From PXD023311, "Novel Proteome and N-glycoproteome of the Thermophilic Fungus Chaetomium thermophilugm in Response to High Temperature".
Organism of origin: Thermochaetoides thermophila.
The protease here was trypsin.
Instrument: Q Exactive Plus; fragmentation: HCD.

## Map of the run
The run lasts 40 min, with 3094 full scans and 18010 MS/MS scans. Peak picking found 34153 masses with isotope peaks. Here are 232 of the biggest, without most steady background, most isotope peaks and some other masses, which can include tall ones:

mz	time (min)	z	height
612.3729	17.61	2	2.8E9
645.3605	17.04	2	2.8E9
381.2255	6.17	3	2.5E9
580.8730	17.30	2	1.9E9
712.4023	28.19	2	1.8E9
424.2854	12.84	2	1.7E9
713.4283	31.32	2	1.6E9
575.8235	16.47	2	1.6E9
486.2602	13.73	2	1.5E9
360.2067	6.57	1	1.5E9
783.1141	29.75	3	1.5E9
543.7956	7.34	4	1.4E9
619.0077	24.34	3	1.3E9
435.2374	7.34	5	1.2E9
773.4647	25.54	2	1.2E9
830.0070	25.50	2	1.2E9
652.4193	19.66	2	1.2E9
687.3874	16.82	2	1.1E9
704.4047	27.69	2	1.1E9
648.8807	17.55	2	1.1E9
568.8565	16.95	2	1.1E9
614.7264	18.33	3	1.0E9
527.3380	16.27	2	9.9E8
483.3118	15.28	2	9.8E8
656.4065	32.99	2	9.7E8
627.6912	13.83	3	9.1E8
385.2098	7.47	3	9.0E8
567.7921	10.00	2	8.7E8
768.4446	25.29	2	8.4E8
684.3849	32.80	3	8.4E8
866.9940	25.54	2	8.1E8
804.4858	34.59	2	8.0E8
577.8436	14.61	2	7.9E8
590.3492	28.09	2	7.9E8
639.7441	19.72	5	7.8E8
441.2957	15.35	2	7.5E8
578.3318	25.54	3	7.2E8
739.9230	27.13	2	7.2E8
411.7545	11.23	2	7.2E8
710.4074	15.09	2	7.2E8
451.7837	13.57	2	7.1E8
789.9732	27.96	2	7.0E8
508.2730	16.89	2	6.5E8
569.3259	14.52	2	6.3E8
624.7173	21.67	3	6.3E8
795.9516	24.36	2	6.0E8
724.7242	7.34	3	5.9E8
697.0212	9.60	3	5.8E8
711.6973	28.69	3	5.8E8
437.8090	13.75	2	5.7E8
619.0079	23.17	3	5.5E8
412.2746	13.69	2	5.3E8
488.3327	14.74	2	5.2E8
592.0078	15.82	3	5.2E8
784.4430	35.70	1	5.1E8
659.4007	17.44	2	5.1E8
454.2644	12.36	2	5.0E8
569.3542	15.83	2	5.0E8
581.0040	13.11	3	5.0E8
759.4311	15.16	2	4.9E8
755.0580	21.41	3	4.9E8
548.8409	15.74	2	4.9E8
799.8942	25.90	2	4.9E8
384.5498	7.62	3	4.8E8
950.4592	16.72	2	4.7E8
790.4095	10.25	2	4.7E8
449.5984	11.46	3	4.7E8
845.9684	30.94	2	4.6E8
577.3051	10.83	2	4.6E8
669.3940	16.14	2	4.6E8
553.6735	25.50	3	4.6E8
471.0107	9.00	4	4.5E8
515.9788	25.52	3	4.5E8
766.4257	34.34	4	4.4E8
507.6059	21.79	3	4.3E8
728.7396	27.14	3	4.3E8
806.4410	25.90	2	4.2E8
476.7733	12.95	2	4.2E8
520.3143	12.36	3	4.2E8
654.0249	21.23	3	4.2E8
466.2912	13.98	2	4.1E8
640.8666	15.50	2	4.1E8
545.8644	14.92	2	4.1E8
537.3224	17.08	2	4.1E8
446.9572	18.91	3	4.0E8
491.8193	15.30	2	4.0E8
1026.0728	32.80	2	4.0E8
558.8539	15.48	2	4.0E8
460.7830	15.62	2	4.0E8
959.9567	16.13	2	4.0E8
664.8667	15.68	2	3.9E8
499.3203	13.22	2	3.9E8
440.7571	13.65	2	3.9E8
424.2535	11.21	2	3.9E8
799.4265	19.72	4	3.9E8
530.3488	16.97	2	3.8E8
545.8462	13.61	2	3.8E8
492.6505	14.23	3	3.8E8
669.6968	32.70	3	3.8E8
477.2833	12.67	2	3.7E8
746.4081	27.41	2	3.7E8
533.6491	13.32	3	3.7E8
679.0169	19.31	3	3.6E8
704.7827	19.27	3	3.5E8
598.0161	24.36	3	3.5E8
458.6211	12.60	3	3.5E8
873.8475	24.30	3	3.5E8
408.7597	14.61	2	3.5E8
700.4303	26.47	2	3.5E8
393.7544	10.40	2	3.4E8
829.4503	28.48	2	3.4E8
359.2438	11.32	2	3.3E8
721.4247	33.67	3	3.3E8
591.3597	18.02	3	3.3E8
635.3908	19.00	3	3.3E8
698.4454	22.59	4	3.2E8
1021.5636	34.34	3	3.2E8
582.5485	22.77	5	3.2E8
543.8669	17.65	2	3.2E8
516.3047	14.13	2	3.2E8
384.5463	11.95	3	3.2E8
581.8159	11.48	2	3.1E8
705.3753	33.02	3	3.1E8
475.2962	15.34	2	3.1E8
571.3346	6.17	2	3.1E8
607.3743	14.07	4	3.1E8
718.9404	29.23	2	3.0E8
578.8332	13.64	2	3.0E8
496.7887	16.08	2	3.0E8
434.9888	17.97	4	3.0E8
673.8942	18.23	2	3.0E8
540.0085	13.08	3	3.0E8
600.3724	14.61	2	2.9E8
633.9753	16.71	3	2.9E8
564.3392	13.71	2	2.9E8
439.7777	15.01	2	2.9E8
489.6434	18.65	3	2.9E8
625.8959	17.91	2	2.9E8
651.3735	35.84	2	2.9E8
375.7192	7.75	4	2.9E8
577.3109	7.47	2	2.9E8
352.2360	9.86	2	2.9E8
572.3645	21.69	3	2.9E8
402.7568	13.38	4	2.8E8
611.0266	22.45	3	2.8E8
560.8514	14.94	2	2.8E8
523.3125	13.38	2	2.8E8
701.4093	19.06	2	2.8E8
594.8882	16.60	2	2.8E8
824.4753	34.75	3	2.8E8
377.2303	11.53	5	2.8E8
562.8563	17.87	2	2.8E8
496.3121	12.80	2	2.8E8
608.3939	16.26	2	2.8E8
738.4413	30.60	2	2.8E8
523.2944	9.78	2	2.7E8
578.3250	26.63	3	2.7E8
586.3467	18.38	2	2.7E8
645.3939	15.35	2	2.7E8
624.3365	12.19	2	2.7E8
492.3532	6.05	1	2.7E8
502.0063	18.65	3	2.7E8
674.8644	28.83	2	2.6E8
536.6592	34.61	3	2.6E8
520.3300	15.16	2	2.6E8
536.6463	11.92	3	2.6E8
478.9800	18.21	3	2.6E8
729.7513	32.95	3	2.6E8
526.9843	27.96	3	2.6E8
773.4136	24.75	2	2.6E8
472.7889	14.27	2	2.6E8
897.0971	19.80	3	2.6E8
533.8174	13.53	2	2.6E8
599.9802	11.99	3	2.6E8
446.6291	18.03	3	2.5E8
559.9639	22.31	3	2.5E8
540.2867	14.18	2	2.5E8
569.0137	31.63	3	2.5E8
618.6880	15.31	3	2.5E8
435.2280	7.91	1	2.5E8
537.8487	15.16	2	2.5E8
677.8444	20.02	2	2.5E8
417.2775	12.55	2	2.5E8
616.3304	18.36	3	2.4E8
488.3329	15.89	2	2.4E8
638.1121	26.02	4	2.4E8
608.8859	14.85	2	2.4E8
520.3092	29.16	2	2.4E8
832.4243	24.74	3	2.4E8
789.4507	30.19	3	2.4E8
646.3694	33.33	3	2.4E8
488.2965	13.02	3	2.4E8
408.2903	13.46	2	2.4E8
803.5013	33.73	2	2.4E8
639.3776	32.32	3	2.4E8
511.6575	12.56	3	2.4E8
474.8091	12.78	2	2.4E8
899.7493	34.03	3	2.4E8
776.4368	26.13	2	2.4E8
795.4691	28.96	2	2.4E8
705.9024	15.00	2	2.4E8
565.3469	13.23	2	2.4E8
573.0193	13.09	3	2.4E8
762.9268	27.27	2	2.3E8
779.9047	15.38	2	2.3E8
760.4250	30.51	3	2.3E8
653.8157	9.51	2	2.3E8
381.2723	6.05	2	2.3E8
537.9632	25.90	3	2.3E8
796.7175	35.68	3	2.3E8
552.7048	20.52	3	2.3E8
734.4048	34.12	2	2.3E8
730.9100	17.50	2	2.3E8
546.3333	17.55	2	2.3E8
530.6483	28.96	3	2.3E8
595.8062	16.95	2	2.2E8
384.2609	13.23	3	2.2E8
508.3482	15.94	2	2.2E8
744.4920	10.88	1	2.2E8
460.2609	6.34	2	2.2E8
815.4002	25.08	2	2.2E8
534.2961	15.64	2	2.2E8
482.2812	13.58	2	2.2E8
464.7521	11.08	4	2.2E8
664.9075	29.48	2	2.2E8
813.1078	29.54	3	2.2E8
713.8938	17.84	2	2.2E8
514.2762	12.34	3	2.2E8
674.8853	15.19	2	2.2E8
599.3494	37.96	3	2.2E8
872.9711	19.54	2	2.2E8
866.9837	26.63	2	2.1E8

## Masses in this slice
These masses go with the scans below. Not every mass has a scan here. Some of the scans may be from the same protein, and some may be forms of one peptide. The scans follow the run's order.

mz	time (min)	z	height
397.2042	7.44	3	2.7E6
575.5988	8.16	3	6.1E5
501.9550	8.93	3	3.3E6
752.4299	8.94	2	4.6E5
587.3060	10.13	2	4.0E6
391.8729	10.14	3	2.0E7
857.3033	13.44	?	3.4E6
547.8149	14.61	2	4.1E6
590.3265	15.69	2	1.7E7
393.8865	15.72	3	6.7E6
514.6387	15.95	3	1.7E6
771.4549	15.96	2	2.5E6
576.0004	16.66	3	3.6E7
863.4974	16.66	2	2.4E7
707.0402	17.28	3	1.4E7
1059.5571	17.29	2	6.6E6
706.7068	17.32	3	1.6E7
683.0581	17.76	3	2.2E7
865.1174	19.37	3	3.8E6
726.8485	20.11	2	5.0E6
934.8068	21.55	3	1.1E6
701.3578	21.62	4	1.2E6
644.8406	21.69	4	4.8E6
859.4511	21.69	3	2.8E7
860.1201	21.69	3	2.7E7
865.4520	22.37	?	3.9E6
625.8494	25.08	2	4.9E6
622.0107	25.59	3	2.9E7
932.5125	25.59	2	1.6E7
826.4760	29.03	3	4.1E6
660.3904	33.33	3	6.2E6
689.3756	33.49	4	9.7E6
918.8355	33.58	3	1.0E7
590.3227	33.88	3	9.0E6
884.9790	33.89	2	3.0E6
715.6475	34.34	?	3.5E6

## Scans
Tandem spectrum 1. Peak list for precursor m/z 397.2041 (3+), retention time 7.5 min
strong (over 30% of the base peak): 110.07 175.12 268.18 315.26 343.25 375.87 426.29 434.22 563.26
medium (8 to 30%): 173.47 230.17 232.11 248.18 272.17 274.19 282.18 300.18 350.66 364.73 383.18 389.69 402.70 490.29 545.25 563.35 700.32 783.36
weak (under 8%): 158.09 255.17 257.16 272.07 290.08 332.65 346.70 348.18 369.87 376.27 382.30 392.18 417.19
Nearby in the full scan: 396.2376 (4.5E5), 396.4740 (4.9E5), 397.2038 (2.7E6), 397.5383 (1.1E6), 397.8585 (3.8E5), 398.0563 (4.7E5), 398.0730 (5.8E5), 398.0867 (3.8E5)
Assignment: [TMT6plex]-IM[Oxidation]HEC[Carbamidomethyl]VR
Est. probability: 0.99
Source protein: MIF4G domain-containing protein (CTHT_0071550, G0SFP0, Chaetomium thermophilum)
Assigned peaks: [(110.07, "Imm-H"), (158.09, "y1-17"), (175.12, "y1"), (230.17, "tag ion"), (257.16, "y2-17"), (272.07, "internal-EC[Carbamidomethyl]-18"), (274.19, "y2"), (290.08, "internal-EC[Carbamidomethyl]"), (315.26, "a1"), (343.25, "b1"), (350.66, "y5(2+)"), (375.87, "parent-64(3+)"), (417.19, "y3-17"), (426.29, "b2-64"), (434.22, "y3"), (490.29, "b2"), (545.25, "y4-18"), (563.26, "y4"), (563.35, "b3-64"), (700.32, "y5"), (783.36, "y6-64")]

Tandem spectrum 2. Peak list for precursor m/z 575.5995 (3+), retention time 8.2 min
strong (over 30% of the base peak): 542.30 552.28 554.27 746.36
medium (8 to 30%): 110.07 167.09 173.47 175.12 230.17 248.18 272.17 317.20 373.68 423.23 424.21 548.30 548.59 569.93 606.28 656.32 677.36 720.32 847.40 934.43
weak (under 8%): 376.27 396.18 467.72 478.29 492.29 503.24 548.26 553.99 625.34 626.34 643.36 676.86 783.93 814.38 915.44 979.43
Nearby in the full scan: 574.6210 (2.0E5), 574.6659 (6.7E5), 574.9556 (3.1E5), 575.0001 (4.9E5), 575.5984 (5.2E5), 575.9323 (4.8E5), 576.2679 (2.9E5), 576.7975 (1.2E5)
Assignment: [TMT6plex]-DM[Oxidation]GGNASTH[Carbamidomethyl]EFTR
Est. probability: 0.90
Source protein: Isocitrate dehydrogenase [NAD] subunit 1, mitochondrial (CTHT_0055800, G0SC38, Chaetomium thermophilum)
Assigned peaks: [(110.07, "Imm-H"), (175.12, "y1"), (230.17, "tag ion"), (317.20, "a1"), (373.68, "y5(2+)"), (423.23, "y3"), (424.21, "y6(2+)"), (467.72, "y7(2+)"), (503.24, "y8(2+)"), (552.28, "y4"), (554.27, "parent-64(3+)"), (569.93, "parent-17(3+)"), (606.28, "b4"), (656.32, "b5-64"), (720.32, "b5"), (746.36, "y5"), (814.38, "b7-64"), (847.40, "y6"), (915.44, "b8-64"), (934.43, "y7"), (979.43, "b8")]

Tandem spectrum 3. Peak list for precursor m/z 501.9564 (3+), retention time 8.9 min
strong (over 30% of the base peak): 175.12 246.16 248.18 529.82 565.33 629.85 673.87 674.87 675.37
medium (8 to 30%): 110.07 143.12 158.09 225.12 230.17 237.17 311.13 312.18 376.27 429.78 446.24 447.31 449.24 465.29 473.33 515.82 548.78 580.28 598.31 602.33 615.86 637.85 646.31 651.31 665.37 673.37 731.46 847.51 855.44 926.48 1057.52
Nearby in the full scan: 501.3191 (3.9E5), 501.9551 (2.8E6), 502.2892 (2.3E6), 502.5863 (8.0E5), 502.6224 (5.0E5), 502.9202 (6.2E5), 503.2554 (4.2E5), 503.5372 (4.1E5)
Assignment: [TMT6plex]-AK[TMT6plex]AEAEAEAR
Est. probability: 0.99
Source protein: MIF4G domain-containing protein (CTHT_0071550, G0SFP0, Chaetomium thermophilum)
Assigned peaks: [(158.09, "y1-17"), (175.12, "y1"), (230.17, "tag ion"), (246.16, "y2"), (429.78, "b4(2+)"), (446.24, "y4"), (465.29, "b5(2+)"), (529.82, "b6(2+)"), (565.33, "b7(2+)"), (602.33, "y9(2+)"), (629.85, "b8(2+)"), (646.31, "y6"), (665.37, "b9(2+)")]

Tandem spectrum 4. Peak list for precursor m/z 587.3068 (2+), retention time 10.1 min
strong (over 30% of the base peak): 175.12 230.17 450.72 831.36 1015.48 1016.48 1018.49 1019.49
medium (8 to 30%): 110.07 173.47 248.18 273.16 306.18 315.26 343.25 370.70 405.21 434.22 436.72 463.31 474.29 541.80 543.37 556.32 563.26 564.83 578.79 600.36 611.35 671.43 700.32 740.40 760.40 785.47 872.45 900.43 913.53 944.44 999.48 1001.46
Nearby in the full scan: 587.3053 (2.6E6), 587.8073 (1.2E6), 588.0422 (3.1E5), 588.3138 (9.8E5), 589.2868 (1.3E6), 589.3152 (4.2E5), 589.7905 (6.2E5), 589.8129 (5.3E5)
Compared with scan 1, this peptide measures about 15.99 Da lighter. Recurring here: that scan's b1, y1, y3, y4 and y5. Moved by the same mass: scan 1's b2 to 474.29.
Assignment: [TMT6plex]-IMHEC[Carbamidomethyl]VR
Est. probability: 0.99
Source protein: MIF4G domain-containing protein (CTHT_0071550, G0SFP0, Chaetomium thermophilum)
Assigned peaks: [(110.07, "Imm-H"), (175.12, "y1"), (230.17, "tag ion"), (315.26, "a1"), (343.25, "b1"), (370.70, "b4(2+)"), (434.22, "y3"), (450.72, "b5(2+)"), (474.29, "b2"), (563.26, "y4"), (578.79, "parent-17(2+)"), (611.35, "b3"), (700.32, "y5"), (740.40, "b4"), (831.36, "y6"), (900.43, "b5")]

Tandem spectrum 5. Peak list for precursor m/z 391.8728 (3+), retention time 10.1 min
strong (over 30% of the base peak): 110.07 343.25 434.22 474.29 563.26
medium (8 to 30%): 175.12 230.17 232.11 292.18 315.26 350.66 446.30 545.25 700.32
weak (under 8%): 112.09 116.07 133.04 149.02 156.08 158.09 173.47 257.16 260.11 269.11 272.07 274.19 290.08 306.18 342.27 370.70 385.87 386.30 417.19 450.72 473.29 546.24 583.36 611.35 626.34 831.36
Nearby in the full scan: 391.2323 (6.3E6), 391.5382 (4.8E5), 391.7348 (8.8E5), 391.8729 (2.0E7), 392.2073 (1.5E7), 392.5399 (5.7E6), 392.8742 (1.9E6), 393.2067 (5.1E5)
Same neutral mass as scan 4, in a different charge state and at about the same time. Recurring here: scan 4's b3, b4(2+), b5(2+), y1, y3, y4, y5 and y6.
Assignment: [TMT6plex]-IMHEC[Carbamidomethyl]VR
Est. probability: 0.99
Source protein: MIF4G domain-containing protein (CTHT_0071550, G0SFP0, Chaetomium thermophilum)
Assigned peaks: [(110.07, "Imm-H"), (112.09, "Imm-R-17"), (133.04, "Imm-C(cam)"), (158.09, "y1-17"), (175.12, "y1"), (230.17, "tag ion"), (232.11, "internal-C[Carbamidomethyl]V-28"), (257.16, "y2-17"), (260.11, "internal-C[Carbamidomethyl]V"), (269.11, "internal-MH"), (272.07, "internal-EC[Carbamidomethyl]-18"), (274.19, "y2"), (290.08, "internal-EC[Carbamidomethyl]"), (306.18, "b3(2+)"), (315.26, "a1"), (343.25, "b1"), (350.66, "y5(2+)"), (370.70, "b4(2+)"), (385.87, "parent-18(3+)"), (417.19, "y3-17"), (434.22, "y3"), (446.30, "a2"), (450.72, "b5(2+)"), (474.29, "b2"), (545.25, "y4-18"), (563.26, "y4"), (583.36, "a3"), (611.35, "b3"), (700.32, "y5"), (831.36, "y6")]

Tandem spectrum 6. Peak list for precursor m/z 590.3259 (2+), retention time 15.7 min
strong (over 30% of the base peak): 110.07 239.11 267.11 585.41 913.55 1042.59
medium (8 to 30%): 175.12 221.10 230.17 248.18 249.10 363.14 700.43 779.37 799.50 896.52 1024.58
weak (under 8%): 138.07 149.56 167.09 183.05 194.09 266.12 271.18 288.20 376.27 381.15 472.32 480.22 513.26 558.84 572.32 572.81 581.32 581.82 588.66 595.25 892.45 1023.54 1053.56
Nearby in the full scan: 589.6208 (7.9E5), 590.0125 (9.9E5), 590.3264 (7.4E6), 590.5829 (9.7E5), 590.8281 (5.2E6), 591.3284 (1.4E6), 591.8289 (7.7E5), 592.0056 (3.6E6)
Assignment: HENVDLAIIR
Est. probability: 0.99
Source protein: Isocitrate dehydrogenase [NAD] subunit 1, mitochondrial (CTHT_0055800, G0SC38, Chaetomium thermophilum)
Assigned peaks: [(110.07, "Imm-H"), (175.12, "y1"), (239.11, "a2"), (249.10, "b2-18"), (267.11, "b2"), (271.18, "y2-17"), (288.20, "y2"), (363.14, "b3-18"), (381.15, "b3"), (472.32, "y4"), (480.22, "b4"), (581.32, "parent-18(2+)"), (581.82, "parent-17(2+)"), (585.41, "y5"), (595.25, "b5"), (700.43, "y6"), (779.37, "b7"), (799.50, "y7"), (892.45, "b8"), (896.52, "y8-17"), (913.55, "y8"), (1024.58, "y9-18"), (1042.59, "y9")]

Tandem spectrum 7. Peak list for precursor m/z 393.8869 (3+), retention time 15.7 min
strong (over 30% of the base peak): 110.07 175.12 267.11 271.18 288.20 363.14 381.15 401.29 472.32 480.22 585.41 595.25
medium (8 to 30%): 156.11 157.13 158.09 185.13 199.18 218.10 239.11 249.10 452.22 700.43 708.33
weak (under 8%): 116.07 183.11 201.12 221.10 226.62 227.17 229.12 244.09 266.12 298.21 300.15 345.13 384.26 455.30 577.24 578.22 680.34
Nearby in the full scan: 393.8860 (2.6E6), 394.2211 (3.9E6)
Same neutral mass as scan 6, at another charge and at about the same time. Recurring here: scan 6's b3, b4, b5, y1, y2, y4, y5 and y6.
Assignment: HENVDLAIIR
Est. probability: 0.99
Source protein: Isocitrate dehydrogenase [NAD] subunit 1, mitochondrial (CTHT_0055800, G0SC38, Chaetomium thermophilum)
Assigned peaks: [(110.07, "Imm-H"), (157.13, "internal-LA-28"), (158.09, "y1-17"), (175.12, "y1"), (185.13, "internal-LA"), (199.18, "internal-II-28"), (201.12, "internal-DL-28"), (227.17, "internal-II"), (229.12, "internal-DL"), (239.11, "a2"), (244.09, "internal-EN"), (249.10, "b2-18"), (267.11, "b2"), (271.18, "y2-17"), (288.20, "y2"), (298.21, "internal-LAI"), (300.15, "internal-DLA"), (363.14, "b3-18"), (381.15, "b3"), (384.26, "y3-17"), (401.29, "y3"), (452.22, "a4"), (455.30, "y4-17"), (472.32, "y4"), (480.22, "b4"), (577.24, "b5-18"), (578.22, "b5-17"), (585.41, "y5"), (595.25, "b5"), (680.34, "a6"), (700.43, "y6"), (708.33, "b6")]

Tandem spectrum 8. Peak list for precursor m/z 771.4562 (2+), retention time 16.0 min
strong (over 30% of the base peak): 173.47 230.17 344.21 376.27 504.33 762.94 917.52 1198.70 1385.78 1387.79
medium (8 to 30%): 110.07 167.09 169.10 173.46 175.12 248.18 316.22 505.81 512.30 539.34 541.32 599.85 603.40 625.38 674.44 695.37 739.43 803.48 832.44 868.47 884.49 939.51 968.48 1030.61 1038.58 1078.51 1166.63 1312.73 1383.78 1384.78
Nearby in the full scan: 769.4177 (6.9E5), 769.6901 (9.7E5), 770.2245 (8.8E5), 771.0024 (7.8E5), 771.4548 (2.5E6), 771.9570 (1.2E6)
Assignment: [TMT6plex]-NPALNEAVQK[TMT6plex]
Est. probability: 0.99
Source protein: MIF4G domain-containing protein (CTHT_0071550, G0SFP0, Chaetomium thermophilum)
Assigned peaks: [(169.10, "internal-PA"), (230.17, "tag ion"), (316.22, "a1"), (344.21, "b1"), (376.27, "y1"), (504.33, "y2"), (512.30, "b3"), (599.85, "y9(2+)"), (603.40, "y3"), (625.38, "b4"), (674.44, "y4"), (739.43, "b5"), (762.94, "parent-17(2+)"), (803.48, "y5"), (868.47, "b6"), (917.52, "y6"), (939.51, "b7"), (1030.61, "y7"), (1038.58, "b8"), (1166.63, "b9"), (1198.70, "y9")]

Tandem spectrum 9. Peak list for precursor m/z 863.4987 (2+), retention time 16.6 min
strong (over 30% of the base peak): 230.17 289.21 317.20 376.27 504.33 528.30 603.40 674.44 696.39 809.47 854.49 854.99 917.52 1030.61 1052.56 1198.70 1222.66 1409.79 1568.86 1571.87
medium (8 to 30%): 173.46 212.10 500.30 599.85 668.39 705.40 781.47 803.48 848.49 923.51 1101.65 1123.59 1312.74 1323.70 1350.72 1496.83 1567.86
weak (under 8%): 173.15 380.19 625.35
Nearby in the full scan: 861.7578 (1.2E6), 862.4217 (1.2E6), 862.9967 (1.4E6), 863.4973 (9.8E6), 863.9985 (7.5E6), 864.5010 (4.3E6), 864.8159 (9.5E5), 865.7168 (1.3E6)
Compared with scan 8, the neutral mass is about 184.09 Da heavier. Shared peaks include that scan's y2, y3, y4, y5, y6, y7, y9 and y9(2+). Moved by the same mass: scan 8's b1 to 528.30 (b3 here), b3 to 696.39 (b5 here), b4 to 809.47 (b6 here), b5 to 923.51 (b7 here), b6 to 1052.56 (b8 here).
Assignment: [TMT6plex]-SPNPALNEAVQK[TMT6plex]
Est. probability: 0.99
Source protein: MIF4G domain-containing protein (CTHT_0071550, G0SFP0, Chaetomium thermophilum)
Assigned peaks: [(212.10, "internal-PN"), (230.17, "tag ion"), (289.21, "a1"), (317.20, "b1"), (376.27, "y1"), (380.19, "internal-PNPA"), (500.30, "a3"), (504.33, "y2"), (528.30, "b3"), (599.85, "y9(2+)"), (603.40, "y3"), (625.35, "b4"), (668.39, "a5"), (674.44, "y4"), (696.39, "b5"), (705.40, "y11(2+)"), (781.47, "a6"), (803.48, "y5"), (809.47, "b6"), (854.49, "parent-18(2+)"), (854.99, "parent-17(2+)"), (917.52, "y6"), (923.51, "b7"), (1030.61, "y7"), (1052.56, "b8"), (1101.65, "y8"), (1123.59, "b9"), (1198.70, "y9"), (1222.66, "b10"), (1312.74, "y10"), (1350.72, "b11"), (1409.79, "y11")]

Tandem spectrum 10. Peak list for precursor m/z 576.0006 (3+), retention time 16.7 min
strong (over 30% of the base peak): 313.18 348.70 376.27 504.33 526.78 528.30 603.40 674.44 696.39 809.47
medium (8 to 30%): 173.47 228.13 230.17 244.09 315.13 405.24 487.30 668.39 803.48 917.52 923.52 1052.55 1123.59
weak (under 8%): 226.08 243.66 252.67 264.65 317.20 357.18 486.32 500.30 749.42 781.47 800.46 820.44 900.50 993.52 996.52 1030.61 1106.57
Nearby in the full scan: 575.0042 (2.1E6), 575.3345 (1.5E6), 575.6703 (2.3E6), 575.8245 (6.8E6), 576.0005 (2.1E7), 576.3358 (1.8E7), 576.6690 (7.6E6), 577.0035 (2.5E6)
Same neutral mass as scan 9, in a different charge state and at about the same time. Shared peaks include scan 9's b9, y1, y2, y3, y4, y5, y6 and y7.
Assignment: [TMT6plex]-SPNPALNEAVQK[TMT6plex]
Est. probability: 0.99
Source protein: MIF4G domain-containing protein (CTHT_0071550, G0SFP0, Chaetomium thermophilum)
Assigned peaks: [(226.08, "internal-NE-18"), (228.13, "internal-LN"), (230.17, "tag ion"), (244.09, "internal-NE"), (252.67, "y2(2+)"), (315.13, "internal-NEA"), (317.20, "b1"), (357.18, "internal-LNE"), (376.27, "y1"), (486.32, "y2-18"), (487.30, "y2-17"), (500.30, "a3"), (504.33, "y2"), (528.30, "b3"), (603.40, "y3"), (668.39, "a5"), (674.44, "y4"), (696.39, "b5"), (781.47, "a6"), (803.48, "y5"), (809.47, "b6"), (900.50, "y6-17"), (917.52, "y6"), (923.52, "b7"), (1030.61, "y7"), (1052.55, "b8"), (1106.57, "b9-17"), (1123.59, "b9")]

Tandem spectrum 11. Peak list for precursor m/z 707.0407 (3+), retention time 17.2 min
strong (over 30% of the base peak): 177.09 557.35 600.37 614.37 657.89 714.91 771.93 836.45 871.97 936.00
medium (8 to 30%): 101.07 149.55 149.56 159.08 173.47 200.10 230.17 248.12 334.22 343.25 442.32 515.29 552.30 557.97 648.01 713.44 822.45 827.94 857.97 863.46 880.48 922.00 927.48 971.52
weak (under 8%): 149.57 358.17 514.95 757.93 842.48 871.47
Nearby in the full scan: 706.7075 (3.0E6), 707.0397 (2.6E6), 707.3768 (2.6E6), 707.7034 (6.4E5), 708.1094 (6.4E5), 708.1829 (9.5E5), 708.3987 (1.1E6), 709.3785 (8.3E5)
Assignment: [TMT6plex]-LVDGVEK[TMT6plex]DNNEAQASA picked at isotope +1
Est. probability: 0.99
Source protein: Histidine--tRNA ligase, mitochondrial (CTHT_0057790, G0SCM8, Chaetomium thermophilum)
Assigned peaks: [(101.07, "Imm-Q"), (159.08, "y2-18"), (177.09, "y2"), (200.10, "internal-AQ"), (230.17, "tag ion"), (248.12, "y3"), (343.25, "b1"), (358.17, "y4-18"), (442.32, "b2"), (557.35, "b3"), (600.37, "b7(2+)"), (614.37, "b4"), (657.89, "b8(2+)"), (713.44, "b5"), (714.91, "b9(2+)"), (771.93, "b10(2+)"), (827.94, "b11-17(2+)"), (836.45, "b11(2+)"), (842.48, "b6"), (863.46, "b12-17(2+)"), (871.97, "b12(2+)"), (927.48, "b13-17(2+)"), (936.00, "b13(2+)"), (971.52, "b14(2+)")]

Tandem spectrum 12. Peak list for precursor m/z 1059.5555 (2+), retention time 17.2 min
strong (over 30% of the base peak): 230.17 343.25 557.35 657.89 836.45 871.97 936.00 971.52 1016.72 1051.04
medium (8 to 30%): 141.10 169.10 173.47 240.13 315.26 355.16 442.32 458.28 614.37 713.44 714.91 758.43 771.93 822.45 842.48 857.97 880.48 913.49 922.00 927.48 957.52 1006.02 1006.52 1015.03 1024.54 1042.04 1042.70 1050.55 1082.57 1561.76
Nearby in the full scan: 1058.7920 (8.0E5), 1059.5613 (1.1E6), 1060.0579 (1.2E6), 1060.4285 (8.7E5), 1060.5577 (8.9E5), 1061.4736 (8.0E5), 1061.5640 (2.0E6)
Assignment: [TMT6plex]-LVDGVEK[TMT6plex]DNNEAQASA
Est. probability: 0.99
Source protein: Histidine--tRNA ligase, mitochondrial (CTHT_0057790, G0SCM8, Chaetomium thermophilum)
Assigned peaks: [(230.17, "tag ion"), (315.26, "a1"), (343.25, "b1"), (442.32, "b2"), (557.35, "b3"), (614.37, "b4"), (657.89, "b8(2+)"), (713.44, "b5"), (771.93, "b10(2+)"), (836.45, "b11(2+)"), (842.48, "b6"), (871.97, "b12(2+)"), (927.48, "b13-17(2+)"), (936.00, "b13(2+)"), (971.52, "b14(2+)"), (1006.02, "b15-18(2+)"), (1006.52, "b15-17(2+)"), (1015.03, "b15(2+)"), (1050.55, "parent-18(2+)"), (1051.04, "parent-17(2+)"), (1561.76, "y13")]

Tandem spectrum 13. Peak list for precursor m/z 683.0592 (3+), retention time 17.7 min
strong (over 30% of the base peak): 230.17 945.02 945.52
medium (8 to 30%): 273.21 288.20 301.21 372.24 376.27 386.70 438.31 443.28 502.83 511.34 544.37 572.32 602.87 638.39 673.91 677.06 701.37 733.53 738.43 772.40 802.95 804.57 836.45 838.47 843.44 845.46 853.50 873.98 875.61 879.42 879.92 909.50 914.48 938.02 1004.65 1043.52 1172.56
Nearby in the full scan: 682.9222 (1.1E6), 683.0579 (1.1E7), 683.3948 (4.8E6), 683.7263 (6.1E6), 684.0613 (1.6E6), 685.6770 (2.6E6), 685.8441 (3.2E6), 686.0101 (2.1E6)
Assignment: [TMT6plex]-AAAEEAAAEEAAK[TMT6plex]K[TMT6plex]
Est. probability: 0.99
Source protein: MIF4G domain-containing protein (CTHT_0071550, G0SFP0, Chaetomium thermophilum)
Assigned peaks: [(230.17, "tag ion"), (273.21, "a1"), (301.21, "b1"), (372.24, "b2"), (376.27, "y1"), (438.31, "y4(2+)"), (443.28, "b3"), (502.83, "y5(2+)"), (572.32, "b4"), (602.87, "y7(2+)"), (638.39, "y8(2+)"), (673.91, "y9(2+)"), (677.06, "parent-18(3+)"), (701.37, "b5"), (733.53, "y2"), (738.43, "y10(2+)"), (772.40, "b6"), (802.95, "y11(2+)"), (804.57, "y3"), (836.45, "b13(2+)"), (838.47, "y12(2+)"), (843.44, "b7"), (873.98, "y13(2+)"), (875.61, "y4"), (914.48, "b8"), (1004.65, "y5"), (1043.52, "b9"), (1172.56, "b10")]

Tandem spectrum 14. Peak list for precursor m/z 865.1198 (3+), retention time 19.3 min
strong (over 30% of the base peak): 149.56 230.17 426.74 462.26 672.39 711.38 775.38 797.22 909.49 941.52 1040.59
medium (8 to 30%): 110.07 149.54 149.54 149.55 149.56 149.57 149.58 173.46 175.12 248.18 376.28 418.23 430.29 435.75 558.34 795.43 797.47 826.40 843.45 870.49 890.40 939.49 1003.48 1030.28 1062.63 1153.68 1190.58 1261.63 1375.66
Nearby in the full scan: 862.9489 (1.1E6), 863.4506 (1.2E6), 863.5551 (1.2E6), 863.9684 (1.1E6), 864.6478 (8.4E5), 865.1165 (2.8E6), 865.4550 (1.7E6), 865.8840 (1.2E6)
Assignment: [TMT6plex]-TVQNPTAVINAGGHLDPEM[Oxidation]VQR picked at isotope +1
Est. probability: 0.98
Source protein: MIF4G domain-containing protein (CTHT_0071550, G0SFP0, Chaetomium thermophilum)
Assigned peaks: [(110.07, "Imm-H"), (175.12, "y1"), (230.17, "tag ion"), (430.29, "b2"), (558.34, "b3"), (672.39, "b4"), (711.38, "y6-64"), (775.38, "y6"), (795.43, "b14(2+)"), (826.40, "y7-64"), (843.45, "parent-64(3+)"), (870.49, "b6"), (890.40, "y7"), (909.49, "b16(2+)"), (939.49, "y8-64"), (941.52, "b7"), (1003.48, "y8"), (1040.59, "b8"), (1153.68, "b9"), (1190.58, "y11-64"), (1261.63, "y12-64"), (1375.66, "y13-64")]

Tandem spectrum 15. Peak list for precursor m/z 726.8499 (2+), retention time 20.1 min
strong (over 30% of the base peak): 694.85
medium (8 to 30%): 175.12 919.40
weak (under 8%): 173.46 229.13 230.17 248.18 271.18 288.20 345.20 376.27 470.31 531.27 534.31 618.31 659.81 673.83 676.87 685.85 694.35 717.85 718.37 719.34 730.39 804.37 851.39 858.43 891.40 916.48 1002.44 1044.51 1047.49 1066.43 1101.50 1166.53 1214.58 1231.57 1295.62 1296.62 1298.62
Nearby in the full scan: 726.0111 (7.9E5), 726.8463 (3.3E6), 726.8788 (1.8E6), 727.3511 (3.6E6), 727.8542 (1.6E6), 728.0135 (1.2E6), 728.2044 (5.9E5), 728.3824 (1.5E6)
Assignment: [TMT6plex]-DWSGEDM[Oxidation]VLR
Est. probability: 0.99
Source protein: Histidine--tRNA ligase, mitochondrial (CTHT_0057790, G0SCM8, Chaetomium thermophilum)
Assigned peaks: [(175.12, "y1"), (230.17, "tag ion"), (271.18, "y2-17"), (288.20, "y2"), (345.20, "b1"), (470.31, "y4-64"), (531.27, "b2"), (534.31, "y4"), (618.31, "b3"), (694.85, "parent-64(2+)"), (804.37, "b5"), (858.43, "y8-64"), (891.40, "a6"), (919.40, "b6"), (1002.44, "b7-64"), (1044.51, "y9-64"), (1066.43, "b7"), (1101.50, "b8-64"), (1214.58, "b9-64")]

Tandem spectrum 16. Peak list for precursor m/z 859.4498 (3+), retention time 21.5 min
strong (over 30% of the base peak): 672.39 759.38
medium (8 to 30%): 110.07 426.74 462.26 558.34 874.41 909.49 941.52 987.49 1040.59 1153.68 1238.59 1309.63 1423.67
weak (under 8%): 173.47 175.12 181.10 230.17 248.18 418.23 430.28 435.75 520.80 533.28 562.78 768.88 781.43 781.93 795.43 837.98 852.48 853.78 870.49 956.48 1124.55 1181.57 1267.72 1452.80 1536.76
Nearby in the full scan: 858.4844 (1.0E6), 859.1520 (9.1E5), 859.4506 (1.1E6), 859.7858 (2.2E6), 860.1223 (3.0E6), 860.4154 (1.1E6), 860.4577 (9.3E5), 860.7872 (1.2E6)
Assignment: [TMT6plex]-TVQNPTAVINAGGHLDPEMVQR
Est. probability: 0.99
Source protein: MIF4G domain-containing protein (CTHT_0071550, G0SFP0, Chaetomium thermophilum)
Assigned peaks: [(110.07, "Imm-H"), (175.12, "y1"), (230.17, "tag ion"), (430.28, "b2"), (533.28, "y4"), (558.34, "b3"), (562.78, "y9(2+)"), (672.39, "b4"), (759.38, "y6"), (768.88, "y14(2+)"), (795.43, "b14(2+)"), (852.48, "b6-18"), (853.78, "parent-17(3+)"), (870.49, "b6"), (874.41, "y7"), (909.49, "b16(2+)"), (941.52, "b7"), (987.49, "y8"), (1040.59, "b8"), (1124.55, "y9"), (1153.68, "b9"), (1181.57, "y10"), (1238.59, "y11"), (1267.72, "b10"), (1309.63, "y12"), (1423.67, "y13"), (1452.80, "b13"), (1536.76, "y14")]

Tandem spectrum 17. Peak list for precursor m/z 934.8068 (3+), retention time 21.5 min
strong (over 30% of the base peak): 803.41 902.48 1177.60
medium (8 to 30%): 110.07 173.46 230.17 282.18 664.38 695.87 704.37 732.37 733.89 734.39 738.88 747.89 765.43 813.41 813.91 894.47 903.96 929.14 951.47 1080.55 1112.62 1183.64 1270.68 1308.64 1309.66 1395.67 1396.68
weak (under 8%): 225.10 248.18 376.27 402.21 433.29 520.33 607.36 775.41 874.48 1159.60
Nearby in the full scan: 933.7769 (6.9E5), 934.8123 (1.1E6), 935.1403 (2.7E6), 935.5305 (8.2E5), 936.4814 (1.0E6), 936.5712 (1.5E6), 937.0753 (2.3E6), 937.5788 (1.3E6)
Assignment: [TMT6plex]-ATSENAVPIASHSMPWETGSSGK[TMT6plex]
Est. probability: 0.99
Source protein: Uncharacterized protein (CTHT_0012320, G0S147, Chaetomium thermophilum)
Assigned peaks: [(110.07, "Imm-H"), (225.10, "internal-SH"), (230.17, "tag ion"), (282.18, "internal-PIA"), (376.27, "y1"), (433.29, "y2"), (520.33, "y3"), (607.36, "y4"), (664.38, "y5"), (704.37, "b12(2+)"), (732.37, "b5"), (738.88, "b13-18(2+)"), (747.89, "b13(2+)"), (765.43, "y6"), (775.41, "a6"), (803.41, "b6"), (813.41, "b14(2+)"), (813.91, "b14(2+)+i"), (874.48, "a7"), (894.47, "y7"), (902.48, "b7"), (929.14, "parent-17(3+)"), (1080.55, "y8"), (1112.62, "b9"), (1159.60, "y9-18"), (1177.60, "y9"), (1183.64, "b10"), (1270.68, "b11"), (1308.64, "y10"), (1395.67, "y11"), (1396.68, "y11+i")]

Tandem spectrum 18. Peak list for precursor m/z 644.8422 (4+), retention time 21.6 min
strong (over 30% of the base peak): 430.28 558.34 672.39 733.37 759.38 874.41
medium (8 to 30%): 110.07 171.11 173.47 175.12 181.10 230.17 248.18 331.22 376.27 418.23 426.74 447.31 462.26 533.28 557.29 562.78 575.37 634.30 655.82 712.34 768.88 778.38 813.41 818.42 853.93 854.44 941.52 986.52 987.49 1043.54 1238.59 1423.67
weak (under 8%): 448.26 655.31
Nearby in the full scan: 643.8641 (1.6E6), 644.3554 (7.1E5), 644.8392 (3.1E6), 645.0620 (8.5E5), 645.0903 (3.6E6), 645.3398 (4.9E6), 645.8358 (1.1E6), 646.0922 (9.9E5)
The same neutral mass as scan 16, in a different charge state and at about the same time. The peaks in common include scan 16's y4, y6, y7, y8, y9(2+), y11, y13 and y14(2+).
Assignment: [TMT6plex]-TVQNPTAVINAGGHLDPEMVQR
Est. probability: 0.99
Source protein: MIF4G domain-containing protein (CTHT_0071550, G0SFP0, Chaetomium thermophilum)
Assigned peaks: [(110.07, "Imm-H"), (171.11, "internal-AV"), (175.12, "y1"), (230.17, "tag ion"), (331.22, "b1"), (430.28, "b2"), (533.28, "y4"), (558.34, "b3"), (562.78, "y9(2+)"), (672.39, "b4"), (712.34, "y13(2+)"), (759.38, "y6"), (768.88, "y14(2+)"), (818.42, "y15(2+)"), (853.93, "y16(2+)"), (854.44, "y16(2+)+i"), (874.41, "y7"), (941.52, "b7"), (987.49, "y8"), (1238.59, "y11"), (1423.67, "y13")]
Likely also present: [TMT6plex]-EM[Oxidation]GAVPGVGLD, charge 2, m/z 645.33; its peaks: y6 557.29, b4 634.30, b5 733.37, b8 986.52, b9 1043.54

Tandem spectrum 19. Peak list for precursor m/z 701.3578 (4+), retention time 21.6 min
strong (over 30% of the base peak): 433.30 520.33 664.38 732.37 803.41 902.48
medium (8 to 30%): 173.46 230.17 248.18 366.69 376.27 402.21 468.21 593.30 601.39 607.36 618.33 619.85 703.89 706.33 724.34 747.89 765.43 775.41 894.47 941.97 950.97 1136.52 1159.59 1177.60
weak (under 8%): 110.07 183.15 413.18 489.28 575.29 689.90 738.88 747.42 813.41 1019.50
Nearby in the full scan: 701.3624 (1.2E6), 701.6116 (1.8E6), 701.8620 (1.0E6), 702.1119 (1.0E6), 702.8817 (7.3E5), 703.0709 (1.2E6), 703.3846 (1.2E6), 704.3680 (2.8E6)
Same neutral mass as scan 17, in a different charge state and at about the same time. Recurring here: scan 17's y1, y2, y3, y4, y5, y6, y7 and y9.
Assignment: [TMT6plex]-ATSENAVPIASHSMPWETGSSGK[TMT6plex]
Est. probability: 0.99
Source protein: Uncharacterized protein (CTHT_0012320, G0S147, Chaetomium thermophilum)
Assigned peaks: [(110.07, "Imm-H"), (230.17, "tag ion"), (376.27, "y1"), (413.18, "internal-PWE"), (433.30, "y2"), (489.28, "b3"), (520.33, "y3"), (593.30, "internal-PIASHS"), (607.36, "y4"), (618.33, "b4"), (664.38, "y5"), (732.37, "b5"), (738.88, "b13-18(2+)"), (747.42, "y6-18"), (747.89, "b13(2+)"), (765.43, "y6"), (775.41, "a6"), (803.41, "b6"), (813.41, "b14(2+)"), (894.47, "y7"), (902.48, "b7"), (941.97, "y16-18(2+)"), (950.97, "y16(2+)"), (1019.50, "b17(2+)"), (1159.59, "y9-18"), (1177.60, "y9")]

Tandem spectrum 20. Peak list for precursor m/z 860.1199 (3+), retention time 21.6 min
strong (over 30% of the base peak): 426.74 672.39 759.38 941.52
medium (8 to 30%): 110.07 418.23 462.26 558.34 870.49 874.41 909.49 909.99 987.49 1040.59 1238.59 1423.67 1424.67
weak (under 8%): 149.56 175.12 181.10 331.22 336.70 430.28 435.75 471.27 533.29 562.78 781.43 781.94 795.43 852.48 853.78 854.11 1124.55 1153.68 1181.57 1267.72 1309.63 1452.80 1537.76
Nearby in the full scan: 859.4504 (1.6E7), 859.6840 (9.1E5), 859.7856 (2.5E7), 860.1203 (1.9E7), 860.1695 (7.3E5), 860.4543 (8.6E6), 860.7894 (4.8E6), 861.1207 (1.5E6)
Assignment: [TMT6plex]-TVQNPTAVINAGGHLDPEMVQR picked at isotope +2
Est. probability: 0.99
Source protein: MIF4G domain-containing protein (CTHT_0071550, G0SFP0, Chaetomium thermophilum)
Assigned peaks: [(110.07, "Imm-H"), (175.12, "y1"), (331.22, "b1"), (430.28, "b2"), (533.29, "y4"), (558.34, "b3"), (562.78, "y9(2+)"), (672.39, "b4"), (759.38, "y6"), (795.43, "b14(2+)"), (852.48, "b6-18"), (853.78, "parent-17(3+)"), (854.11, "parent-17(3+)+i"), (870.49, "b6"), (874.41, "y7"), (909.49, "b16(2+)"), (909.99, "b16(2+)+i"), (941.52, "b7"), (987.49, "y8"), (1040.59, "b8"), (1124.55, "y9"), (1153.68, "b9"), (1181.57, "y10"), (1238.59, "y11"), (1267.72, "b10"), (1309.63, "y12"), (1423.67, "y13"), (1424.67, "y13+i"), (1452.80, "b13")]

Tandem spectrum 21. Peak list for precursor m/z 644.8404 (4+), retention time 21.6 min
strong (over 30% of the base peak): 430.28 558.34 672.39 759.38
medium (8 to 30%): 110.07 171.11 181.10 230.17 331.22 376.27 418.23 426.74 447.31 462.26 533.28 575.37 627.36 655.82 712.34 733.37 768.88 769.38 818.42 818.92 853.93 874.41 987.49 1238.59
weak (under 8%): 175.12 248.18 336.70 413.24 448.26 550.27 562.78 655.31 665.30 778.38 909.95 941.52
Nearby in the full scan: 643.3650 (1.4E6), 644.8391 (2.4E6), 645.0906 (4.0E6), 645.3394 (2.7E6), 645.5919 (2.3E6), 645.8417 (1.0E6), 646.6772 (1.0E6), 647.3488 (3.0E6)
Same neutral mass as scan 16, at another charge and at about the same time. Shared peaks include scan 16's y1, y4, y6, y7, y8, y9(2+), y11 and y14(2+).
Assignment: [TMT6plex]-TVQNPTAVINAGGHLDPEMVQR
Est. probability: 0.99
Source protein: MIF4G domain-containing protein (CTHT_0071550, G0SFP0, Chaetomium thermophilum)
Assigned peaks: [(110.07, "Imm-H"), (171.11, "internal-AV"), (175.12, "y1"), (230.17, "tag ion"), (331.22, "b1"), (430.28, "b2"), (533.28, "y4"), (558.34, "b3"), (562.78, "y9(2+)"), (672.39, "b4"), (712.34, "y13(2+)"), (759.38, "y6"), (768.88, "y14(2+)"), (769.38, "y14(2+)+i"), (818.42, "y15(2+)"), (818.92, "y15(2+)+i"), (853.93, "y16(2+)"), (874.41, "y7"), (941.52, "b7"), (987.49, "y8"), (1238.59, "y11")]

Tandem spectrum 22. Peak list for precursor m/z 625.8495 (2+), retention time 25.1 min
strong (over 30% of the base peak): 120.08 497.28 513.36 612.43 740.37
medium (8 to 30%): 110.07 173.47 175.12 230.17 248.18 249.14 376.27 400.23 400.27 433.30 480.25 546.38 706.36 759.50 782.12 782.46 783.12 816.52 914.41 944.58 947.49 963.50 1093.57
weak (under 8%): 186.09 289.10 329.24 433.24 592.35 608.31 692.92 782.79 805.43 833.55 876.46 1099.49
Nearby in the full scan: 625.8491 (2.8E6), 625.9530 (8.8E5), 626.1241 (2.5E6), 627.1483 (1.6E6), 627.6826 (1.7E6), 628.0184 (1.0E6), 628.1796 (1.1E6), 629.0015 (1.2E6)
Assignment: [TMT6plex]-FQ[Deamidated]EAVASLR
Est. probability: 0.80
Other possibilities: other (0.20)
Source protein: Isocitrate dehydrogenase [NAD] subunit 1, mitochondrial (CTHT_0055800, G0SC38, Chaetomium thermophilum), if the peptide is right
Assigned peaks: [(120.08, "Imm-F"), (175.12, "y1"), (230.17, "tag ion"), (706.36, "b4"), (805.43, "b5"), (876.46, "b6"), (963.50, "b7")]

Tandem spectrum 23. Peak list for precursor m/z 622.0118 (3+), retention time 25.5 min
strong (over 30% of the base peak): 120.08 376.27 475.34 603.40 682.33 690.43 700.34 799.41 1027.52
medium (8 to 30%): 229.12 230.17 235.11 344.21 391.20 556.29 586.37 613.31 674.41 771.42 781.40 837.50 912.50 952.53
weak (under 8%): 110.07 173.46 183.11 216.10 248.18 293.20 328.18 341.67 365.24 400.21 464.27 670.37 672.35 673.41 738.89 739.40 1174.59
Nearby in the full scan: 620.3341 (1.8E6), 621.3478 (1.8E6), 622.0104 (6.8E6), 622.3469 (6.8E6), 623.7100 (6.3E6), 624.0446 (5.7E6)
Assignment: [TMT6plex]-NPDGSVLDFSQVK[TMT6plex]
Est. probability: 0.99
Source protein: MIF4G domain-containing protein (CTHT_0071550, G0SFP0, Chaetomium thermophilum)
Assigned peaks: [(120.08, "Imm-F"), (216.10, "internal-SQ"), (229.12, "internal-LD"), (230.17, "tag ion"), (235.11, "internal-FS"), (328.18, "internal-VLD"), (344.21, "b1"), (376.27, "y1"), (475.34, "y2"), (556.29, "b3"), (586.37, "y3-17"), (603.40, "y3"), (613.31, "b4"), (672.35, "a5"), (673.41, "y4-17"), (682.33, "b5-18"), (690.43, "y4"), (700.34, "b5"), (771.42, "a6"), (781.40, "b6-18"), (799.41, "b6"), (837.50, "y5"), (912.50, "b7"), (952.53, "y6"), (1027.52, "b8"), (1174.59, "b9")]

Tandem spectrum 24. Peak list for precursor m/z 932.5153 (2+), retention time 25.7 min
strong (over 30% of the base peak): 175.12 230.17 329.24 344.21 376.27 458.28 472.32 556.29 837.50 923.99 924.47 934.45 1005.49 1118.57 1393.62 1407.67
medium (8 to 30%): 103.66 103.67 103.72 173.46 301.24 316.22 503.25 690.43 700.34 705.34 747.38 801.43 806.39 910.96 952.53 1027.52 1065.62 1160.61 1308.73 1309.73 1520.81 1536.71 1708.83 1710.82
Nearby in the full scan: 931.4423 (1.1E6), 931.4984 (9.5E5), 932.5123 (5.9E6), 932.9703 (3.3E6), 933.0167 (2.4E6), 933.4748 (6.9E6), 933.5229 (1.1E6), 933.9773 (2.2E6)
The same neutral mass as scan 23, at another charge and at about the same time. The peaks in common include that scan's b1, b3, b5, b8, y1, y4, y5 and y6.
Assignment: [TMT6plex]-NPDGSVLDFSQVK[TMT6plex]
Est. probability: 0.99
Source protein: MIF4G domain-containing protein (CTHT_0071550, G0SFP0, Chaetomium thermophilum)
Assigned peaks: [(230.17, "tag ion"), (316.22, "a1"), (344.21, "b1"), (376.27, "y1"), (556.29, "b3"), (690.43, "y4"), (700.34, "b5"), (837.50, "y5"), (952.53, "y6"), (1027.52, "b8"), (1065.62, "y7"), (1308.73, "y10"), (1309.73, "y10+i"), (1520.81, "y12")]
Likely also present: [TMT6plex]-VESC[Carbamidomethyl]TQAIC[Carbamidomethyl]DLALR, charge 2, m/z 932.97; its peaks: y1 175.12, b2 458.28, y4 472.32, b4 705.34, y6 747.38, b5 806.39, b6 934.45, b7 1005.49, b8 1118.57, y10 1160.61, b10 1393.62, y12 1407.67, y13 1536.71

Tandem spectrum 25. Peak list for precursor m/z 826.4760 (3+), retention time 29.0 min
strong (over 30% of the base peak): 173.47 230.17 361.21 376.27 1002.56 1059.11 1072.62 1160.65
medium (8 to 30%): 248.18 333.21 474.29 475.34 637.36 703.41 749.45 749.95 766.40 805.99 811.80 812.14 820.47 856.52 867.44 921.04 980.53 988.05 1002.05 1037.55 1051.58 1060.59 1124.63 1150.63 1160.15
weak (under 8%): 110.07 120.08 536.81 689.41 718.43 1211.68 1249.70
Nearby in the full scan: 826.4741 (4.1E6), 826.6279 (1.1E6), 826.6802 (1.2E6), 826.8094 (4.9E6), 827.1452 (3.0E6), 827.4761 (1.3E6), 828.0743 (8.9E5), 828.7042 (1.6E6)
Assignment: [TMT6plex]-MLYETIGIVRPGSLNEVK[TMT6plex]
Est. probability: 0.99
Source protein: Small ribosomal subunit protein bS6m (CTHT_0072210, G0SFU9, Chaetomium thermophilum)
Assigned peaks: [(230.17, "tag ion"), (333.21, "a1"), (361.21, "b1"), (376.27, "y1"), (474.29, "b2"), (475.34, "y2"), (536.81, "y8(2+)"), (637.36, "b3"), (703.41, "b10(2+)"), (718.43, "y4"), (749.45, "y12(2+)"), (749.95, "y12(2+)+i"), (766.40, "b4"), (805.99, "y13(2+)"), (820.47, "parent-18(3+)"), (856.52, "y14(2+)"), (867.44, "b5"), (921.04, "y15(2+)"), (980.53, "b6"), (1002.05, "b16(2+)"), (1002.56, "y16(2+)"), (1037.55, "b7"), (1051.58, "b17(2+)"), (1059.11, "y17(2+)"), (1072.62, "y8"), (1150.63, "b8"), (1211.68, "y9-17"), (1249.70, "b9")]

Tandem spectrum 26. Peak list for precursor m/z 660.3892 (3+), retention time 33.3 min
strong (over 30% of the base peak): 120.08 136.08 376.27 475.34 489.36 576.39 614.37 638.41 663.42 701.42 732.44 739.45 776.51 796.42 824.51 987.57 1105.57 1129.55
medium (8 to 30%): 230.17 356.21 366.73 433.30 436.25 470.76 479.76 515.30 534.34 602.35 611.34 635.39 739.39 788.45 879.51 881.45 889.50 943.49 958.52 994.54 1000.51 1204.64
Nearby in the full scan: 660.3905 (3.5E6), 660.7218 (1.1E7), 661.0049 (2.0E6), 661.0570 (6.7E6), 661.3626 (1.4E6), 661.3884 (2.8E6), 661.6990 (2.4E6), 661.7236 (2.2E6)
Assignment: [TMT6plex]-DGLVPIYIFPTTGK[TMT6plex]
Est. probability: 0.99
Source protein: alpha-1,2-Mannosidase (CTHT_0054060, G0SBM0, Chaetomium thermophilum)
Assigned peaks: [(120.08, "Imm-F"), (136.08, "Imm-Y"), (230.17, "tag ion"), (366.73, "y5(2+)"), (376.27, "y1"), (433.30, "y2"), (515.30, "b3"), (534.34, "y3"), (614.37, "b4"), (635.39, "y4"), (732.44, "y5"), (824.51, "b6"), (879.51, "y6"), (987.57, "b7")]

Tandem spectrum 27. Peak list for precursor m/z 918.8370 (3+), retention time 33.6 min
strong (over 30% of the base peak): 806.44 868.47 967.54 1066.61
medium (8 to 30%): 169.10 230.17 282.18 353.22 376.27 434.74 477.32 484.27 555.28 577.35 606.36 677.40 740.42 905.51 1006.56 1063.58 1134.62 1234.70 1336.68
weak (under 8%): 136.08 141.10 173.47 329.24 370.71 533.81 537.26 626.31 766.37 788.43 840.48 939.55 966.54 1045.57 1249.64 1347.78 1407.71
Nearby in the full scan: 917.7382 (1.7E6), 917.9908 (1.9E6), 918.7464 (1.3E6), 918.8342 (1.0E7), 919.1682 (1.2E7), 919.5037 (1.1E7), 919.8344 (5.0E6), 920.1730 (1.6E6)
Assignment: [TMT6plex]-VTFYQVVPALASDAGTVEAETK[TMT6plex]
Est. probability: 0.99
Source protein: Heat shock protein 70-like protein (CTHT_0015230, G0S1X9, Chaetomium thermophilum)
Assigned peaks: [(136.08, "Imm-Y"), (141.10, "internal-PA-28"), (169.10, "internal-PA"), (230.17, "tag ion"), (282.18, "internal-PAL"), (329.24, "b1"), (353.22, "internal-PALA"), (376.27, "y1"), (477.32, "y2"), (555.28, "internal-PALASD"), (577.35, "b3"), (606.36, "y3"), (677.40, "y4"), (740.42, "b4"), (788.43, "y5-18"), (806.44, "y5"), (840.48, "a5"), (868.47, "b5"), (905.51, "y6"), (939.55, "a6"), (967.54, "b6"), (1006.56, "y7"), (1045.57, "y8-18"), (1063.58, "y8"), (1066.61, "b7"), (1134.62, "y9"), (1234.70, "b9"), (1249.64, "y10"), (1336.68, "y11"), (1347.78, "b10"), (1407.71, "y12")]

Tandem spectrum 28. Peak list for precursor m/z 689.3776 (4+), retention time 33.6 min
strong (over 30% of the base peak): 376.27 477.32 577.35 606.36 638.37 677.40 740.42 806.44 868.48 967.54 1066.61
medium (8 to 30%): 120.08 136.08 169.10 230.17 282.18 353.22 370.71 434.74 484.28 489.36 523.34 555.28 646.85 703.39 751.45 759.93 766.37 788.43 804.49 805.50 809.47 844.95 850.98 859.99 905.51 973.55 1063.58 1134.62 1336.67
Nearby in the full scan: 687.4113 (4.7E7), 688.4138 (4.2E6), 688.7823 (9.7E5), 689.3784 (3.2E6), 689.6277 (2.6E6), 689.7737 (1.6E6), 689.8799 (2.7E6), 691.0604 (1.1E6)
The same neutral mass as scan 27, at another charge and at about the same time. Shared peaks include that scan's y2, y3, y4, y5, y6, y8, y9 and y11.
Assignment: [TMT6plex]-VTFYQVVPALASDAGTVEAETK[TMT6plex]
Est. probability: 0.99
Source protein: Heat shock protein 70-like protein (CTHT_0015230, G0S1X9, Chaetomium thermophilum)
Assigned peaks: [(120.08, "Imm-F"), (136.08, "Imm-Y"), (169.10, "internal-PA"), (230.17, "tag ion"), (282.18, "internal-PAL"), (353.22, "internal-PALA"), (376.27, "y1"), (477.32, "y2"), (555.28, "internal-PALASD"), (577.35, "b3"), (606.36, "y3"), (677.40, "y4"), (740.42, "b4"), (788.43, "y5-18"), (806.44, "y5"), (844.95, "y15(2+)"), (868.48, "b5"), (905.51, "y6"), (967.54, "b6"), (1063.58, "y8"), (1066.61, "b7"), (1134.62, "y9"), (1336.67, "y11")]

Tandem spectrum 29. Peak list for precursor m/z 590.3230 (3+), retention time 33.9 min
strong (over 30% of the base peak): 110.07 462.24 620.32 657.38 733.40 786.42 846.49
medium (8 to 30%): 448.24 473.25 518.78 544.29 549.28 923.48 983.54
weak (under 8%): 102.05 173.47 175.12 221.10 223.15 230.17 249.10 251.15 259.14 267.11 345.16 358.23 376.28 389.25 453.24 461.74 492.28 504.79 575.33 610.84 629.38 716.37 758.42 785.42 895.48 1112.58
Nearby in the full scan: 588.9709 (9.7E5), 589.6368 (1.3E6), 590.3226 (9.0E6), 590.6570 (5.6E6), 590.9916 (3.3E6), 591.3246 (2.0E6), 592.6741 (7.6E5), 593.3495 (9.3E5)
Assignment: [TMT6plex]-QDAIEHILAC[Carbamidomethyl]LTR
Est. probability: 0.99
Source protein: Tubulin folding cofactor C-like protein (CTHT_0016400, G0S291, Chaetomium thermophilum)
Assigned peaks: [(102.05, "Imm-E"), (110.07, "Imm-H"), (175.12, "y1"), (223.15, "internal-HI-28"), (230.17, "tag ion"), (249.10, "internal-EH-18"), (251.15, "internal-HI"), (259.14, "y2-17"), (267.11, "internal-EH"), (345.16, "internal-LAC[Carbamidomethyl]"), (358.23, "b1"), (389.25, "y3"), (453.24, "b6-18(2+)"), (462.24, "b6(2+)"), (473.25, "b2"), (492.28, "y8(2+)"), (518.78, "b7(2+)"), (544.29, "b3"), (549.28, "y4"), (575.33, "b8(2+)"), (610.84, "b9(2+)"), (620.32, "y5"), (629.38, "a4"), (657.38, "b4"), (716.37, "y6-17"), (733.40, "y6"), (758.42, "a5"), (786.42, "b5"), (846.49, "y7"), (895.48, "a6"), (923.48, "b6"), (983.54, "y8"), (1112.58, "y9")]

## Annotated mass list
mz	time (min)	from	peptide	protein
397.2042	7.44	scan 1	[TMT6plex]-IM[Oxidation]HEC[Carbamidomethyl]VR	MIF4G domain-containing protein (G0SFP0)
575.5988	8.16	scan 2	[TMT6plex]-DM[Oxidation]GGNASTH[Carbamidomethyl]EFTR	Isocitrate dehydrogenase [NAD] subunit 1, mitochondrial (G0SC38)
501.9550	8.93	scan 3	[TMT6plex]-AK[TMT6plex]AEAEAEAR	MIF4G domain-containing protein (G0SFP0)
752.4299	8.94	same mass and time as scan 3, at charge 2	[TMT6plex]-AK[TMT6plex]AEAEAEAR	MIF4G domain-containing protein (G0SFP0)
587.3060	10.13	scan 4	[TMT6plex]-IMHEC[Carbamidomethyl]VR	MIF4G domain-containing protein (G0SFP0)
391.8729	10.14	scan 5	[TMT6plex]-IMHEC[Carbamidomethyl]VR	MIF4G domain-containing protein (G0SFP0)
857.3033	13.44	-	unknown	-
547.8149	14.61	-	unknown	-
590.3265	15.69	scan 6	HENVDLAIIR	Isocitrate dehydrogenase [NAD] subunit 1, mitochondrial (G0SC38)
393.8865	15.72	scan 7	HENVDLAIIR	Isocitrate dehydrogenase [NAD] subunit 1, mitochondrial (G0SC38)
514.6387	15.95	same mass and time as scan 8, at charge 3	[TMT6plex]-NPALNEAVQK[TMT6plex]	MIF4G domain-containing protein (G0SFP0)
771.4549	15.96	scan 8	[TMT6plex]-NPALNEAVQK[TMT6plex]	MIF4G domain-containing protein (G0SFP0)
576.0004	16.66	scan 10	[TMT6plex]-SPNPALNEAVQK[TMT6plex]	MIF4G domain-containing protein (G0SFP0)
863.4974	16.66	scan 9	[TMT6plex]-SPNPALNEAVQK[TMT6plex]	MIF4G domain-containing protein (G0SFP0)
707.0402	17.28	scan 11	[TMT6plex]-LVDGVEK[TMT6plex]DNNEAQASA picked at isotope +1	Histidine--tRNA ligase, mitochondrial (G0SCM8)
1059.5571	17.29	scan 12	[TMT6plex]-LVDGVEK[TMT6plex]DNNEAQASA	Histidine--tRNA ligase, mitochondrial (G0SCM8)
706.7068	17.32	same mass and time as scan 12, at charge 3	[TMT6plex]-LVDGVEK[TMT6plex]DNNEAQASA	Histidine--tRNA ligase, mitochondrial (G0SCM8)
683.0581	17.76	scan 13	[TMT6plex]-AAAEEAAAEEAAK[TMT6plex]K[TMT6plex]	MIF4G domain-containing protein (G0SFP0)
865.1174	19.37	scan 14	[TMT6plex]-TVQNPTAVINAGGHLDPEM[Oxidation]VQR picked at isotope +1	MIF4G domain-containing protein (G0SFP0)
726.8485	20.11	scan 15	[TMT6plex]-DWSGEDM[Oxidation]VLR	Histidine--tRNA ligase, mitochondrial (G0SCM8)
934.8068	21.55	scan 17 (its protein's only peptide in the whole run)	[TMT6plex]-ATSENAVPIASHSMPWETGSSGK[TMT6plex]	Uncharacterized protein (G0S147) (rests on one peptide)
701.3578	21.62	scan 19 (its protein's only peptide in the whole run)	[TMT6plex]-ATSENAVPIASHSMPWETGSSGK[TMT6plex]	Uncharacterized protein (G0S147) (rests on one peptide)
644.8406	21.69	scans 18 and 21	[TMT6plex]-TVQNPTAVINAGGHLDPEMVQR	MIF4G domain-containing protein (G0SFP0)
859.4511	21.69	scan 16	[TMT6plex]-TVQNPTAVINAGGHLDPEMVQR	MIF4G domain-containing protein (G0SFP0)
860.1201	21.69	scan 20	[TMT6plex]-TVQNPTAVINAGGHLDPEMVQR picked at isotope +2	MIF4G domain-containing protein (G0SFP0)
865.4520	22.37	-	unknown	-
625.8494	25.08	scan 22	[TMT6plex]-FQ[Deamidated]EAVASLR (uncertain)	Isocitrate dehydrogenase [NAD] subunit 1, mitochondrial (G0SC38), if the peptide is right
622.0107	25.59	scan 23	[TMT6plex]-NPDGSVLDFSQVK[TMT6plex]	MIF4G domain-containing protein (G0SFP0)
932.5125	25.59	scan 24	[TMT6plex]-NPDGSVLDFSQVK[TMT6plex]	MIF4G domain-containing protein (G0SFP0)
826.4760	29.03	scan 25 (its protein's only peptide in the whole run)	[TMT6plex]-MLYETIGIVRPGSLNEVK[TMT6plex]	Small ribosomal subunit protein bS6m (G0SFU9) (rests on one peptide)
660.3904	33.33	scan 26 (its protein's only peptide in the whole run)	[TMT6plex]-DGLVPIYIFPTTGK[TMT6plex]	alpha-1,2-Mannosidase (G0SBM0) (rests on one peptide)
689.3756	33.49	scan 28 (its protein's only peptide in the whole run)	[TMT6plex]-VTFYQVVPALASDAGTVEAETK[TMT6plex]	Heat shock protein 70-like protein (G0S1X9) (rests on one peptide)
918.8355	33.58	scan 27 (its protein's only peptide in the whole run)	[TMT6plex]-VTFYQVVPALASDAGTVEAETK[TMT6plex]	Heat shock protein 70-like protein (G0S1X9) (rests on one peptide)
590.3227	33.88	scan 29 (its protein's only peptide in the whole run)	[TMT6plex]-QDAIEHILAC[Carbamidomethyl]LTR	Tubulin folding cofactor C-like protein (G0S291) (rests on one peptide)
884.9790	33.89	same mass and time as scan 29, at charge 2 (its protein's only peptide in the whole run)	[TMT6plex]-QDAIEHILAC[Carbamidomethyl]LTR	Tubulin folding cofactor C-like protein (G0S291) (rests on one peptide)
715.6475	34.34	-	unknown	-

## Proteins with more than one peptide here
- Scans 1, 3, 4, 5, 8, 9, 10, 13, 14, 16, 18, 20, 21, 23 and 24: 7 peptides of MIF4G domain-containing protein (CTHT_0071550, G0SFP0, Chaetomium thermophilum). These scans cover residues 572-584, 663-676, 746-755, 982-993, 1173-1194 and 1351-1357 of its 1608 residues.
- Scans 2, 6 and 7: 2 peptides of Isocitrate dehydrogenase [NAD] subunit 1, mitochondrial (CTHT_0055800, G0SC38, Chaetomium thermophilum). These scans cover residues 164-173 and 371-383 of its 393 residues. Scan 22 may belong here too.
- Scans 11, 12 and 15: 2 peptides of Histidine--tRNA ligase, mitochondrial (CTHT_0057790, G0SCM8, Chaetomium thermophilum). These scans cover residues 18-27 and 505-520 of its 520 residues.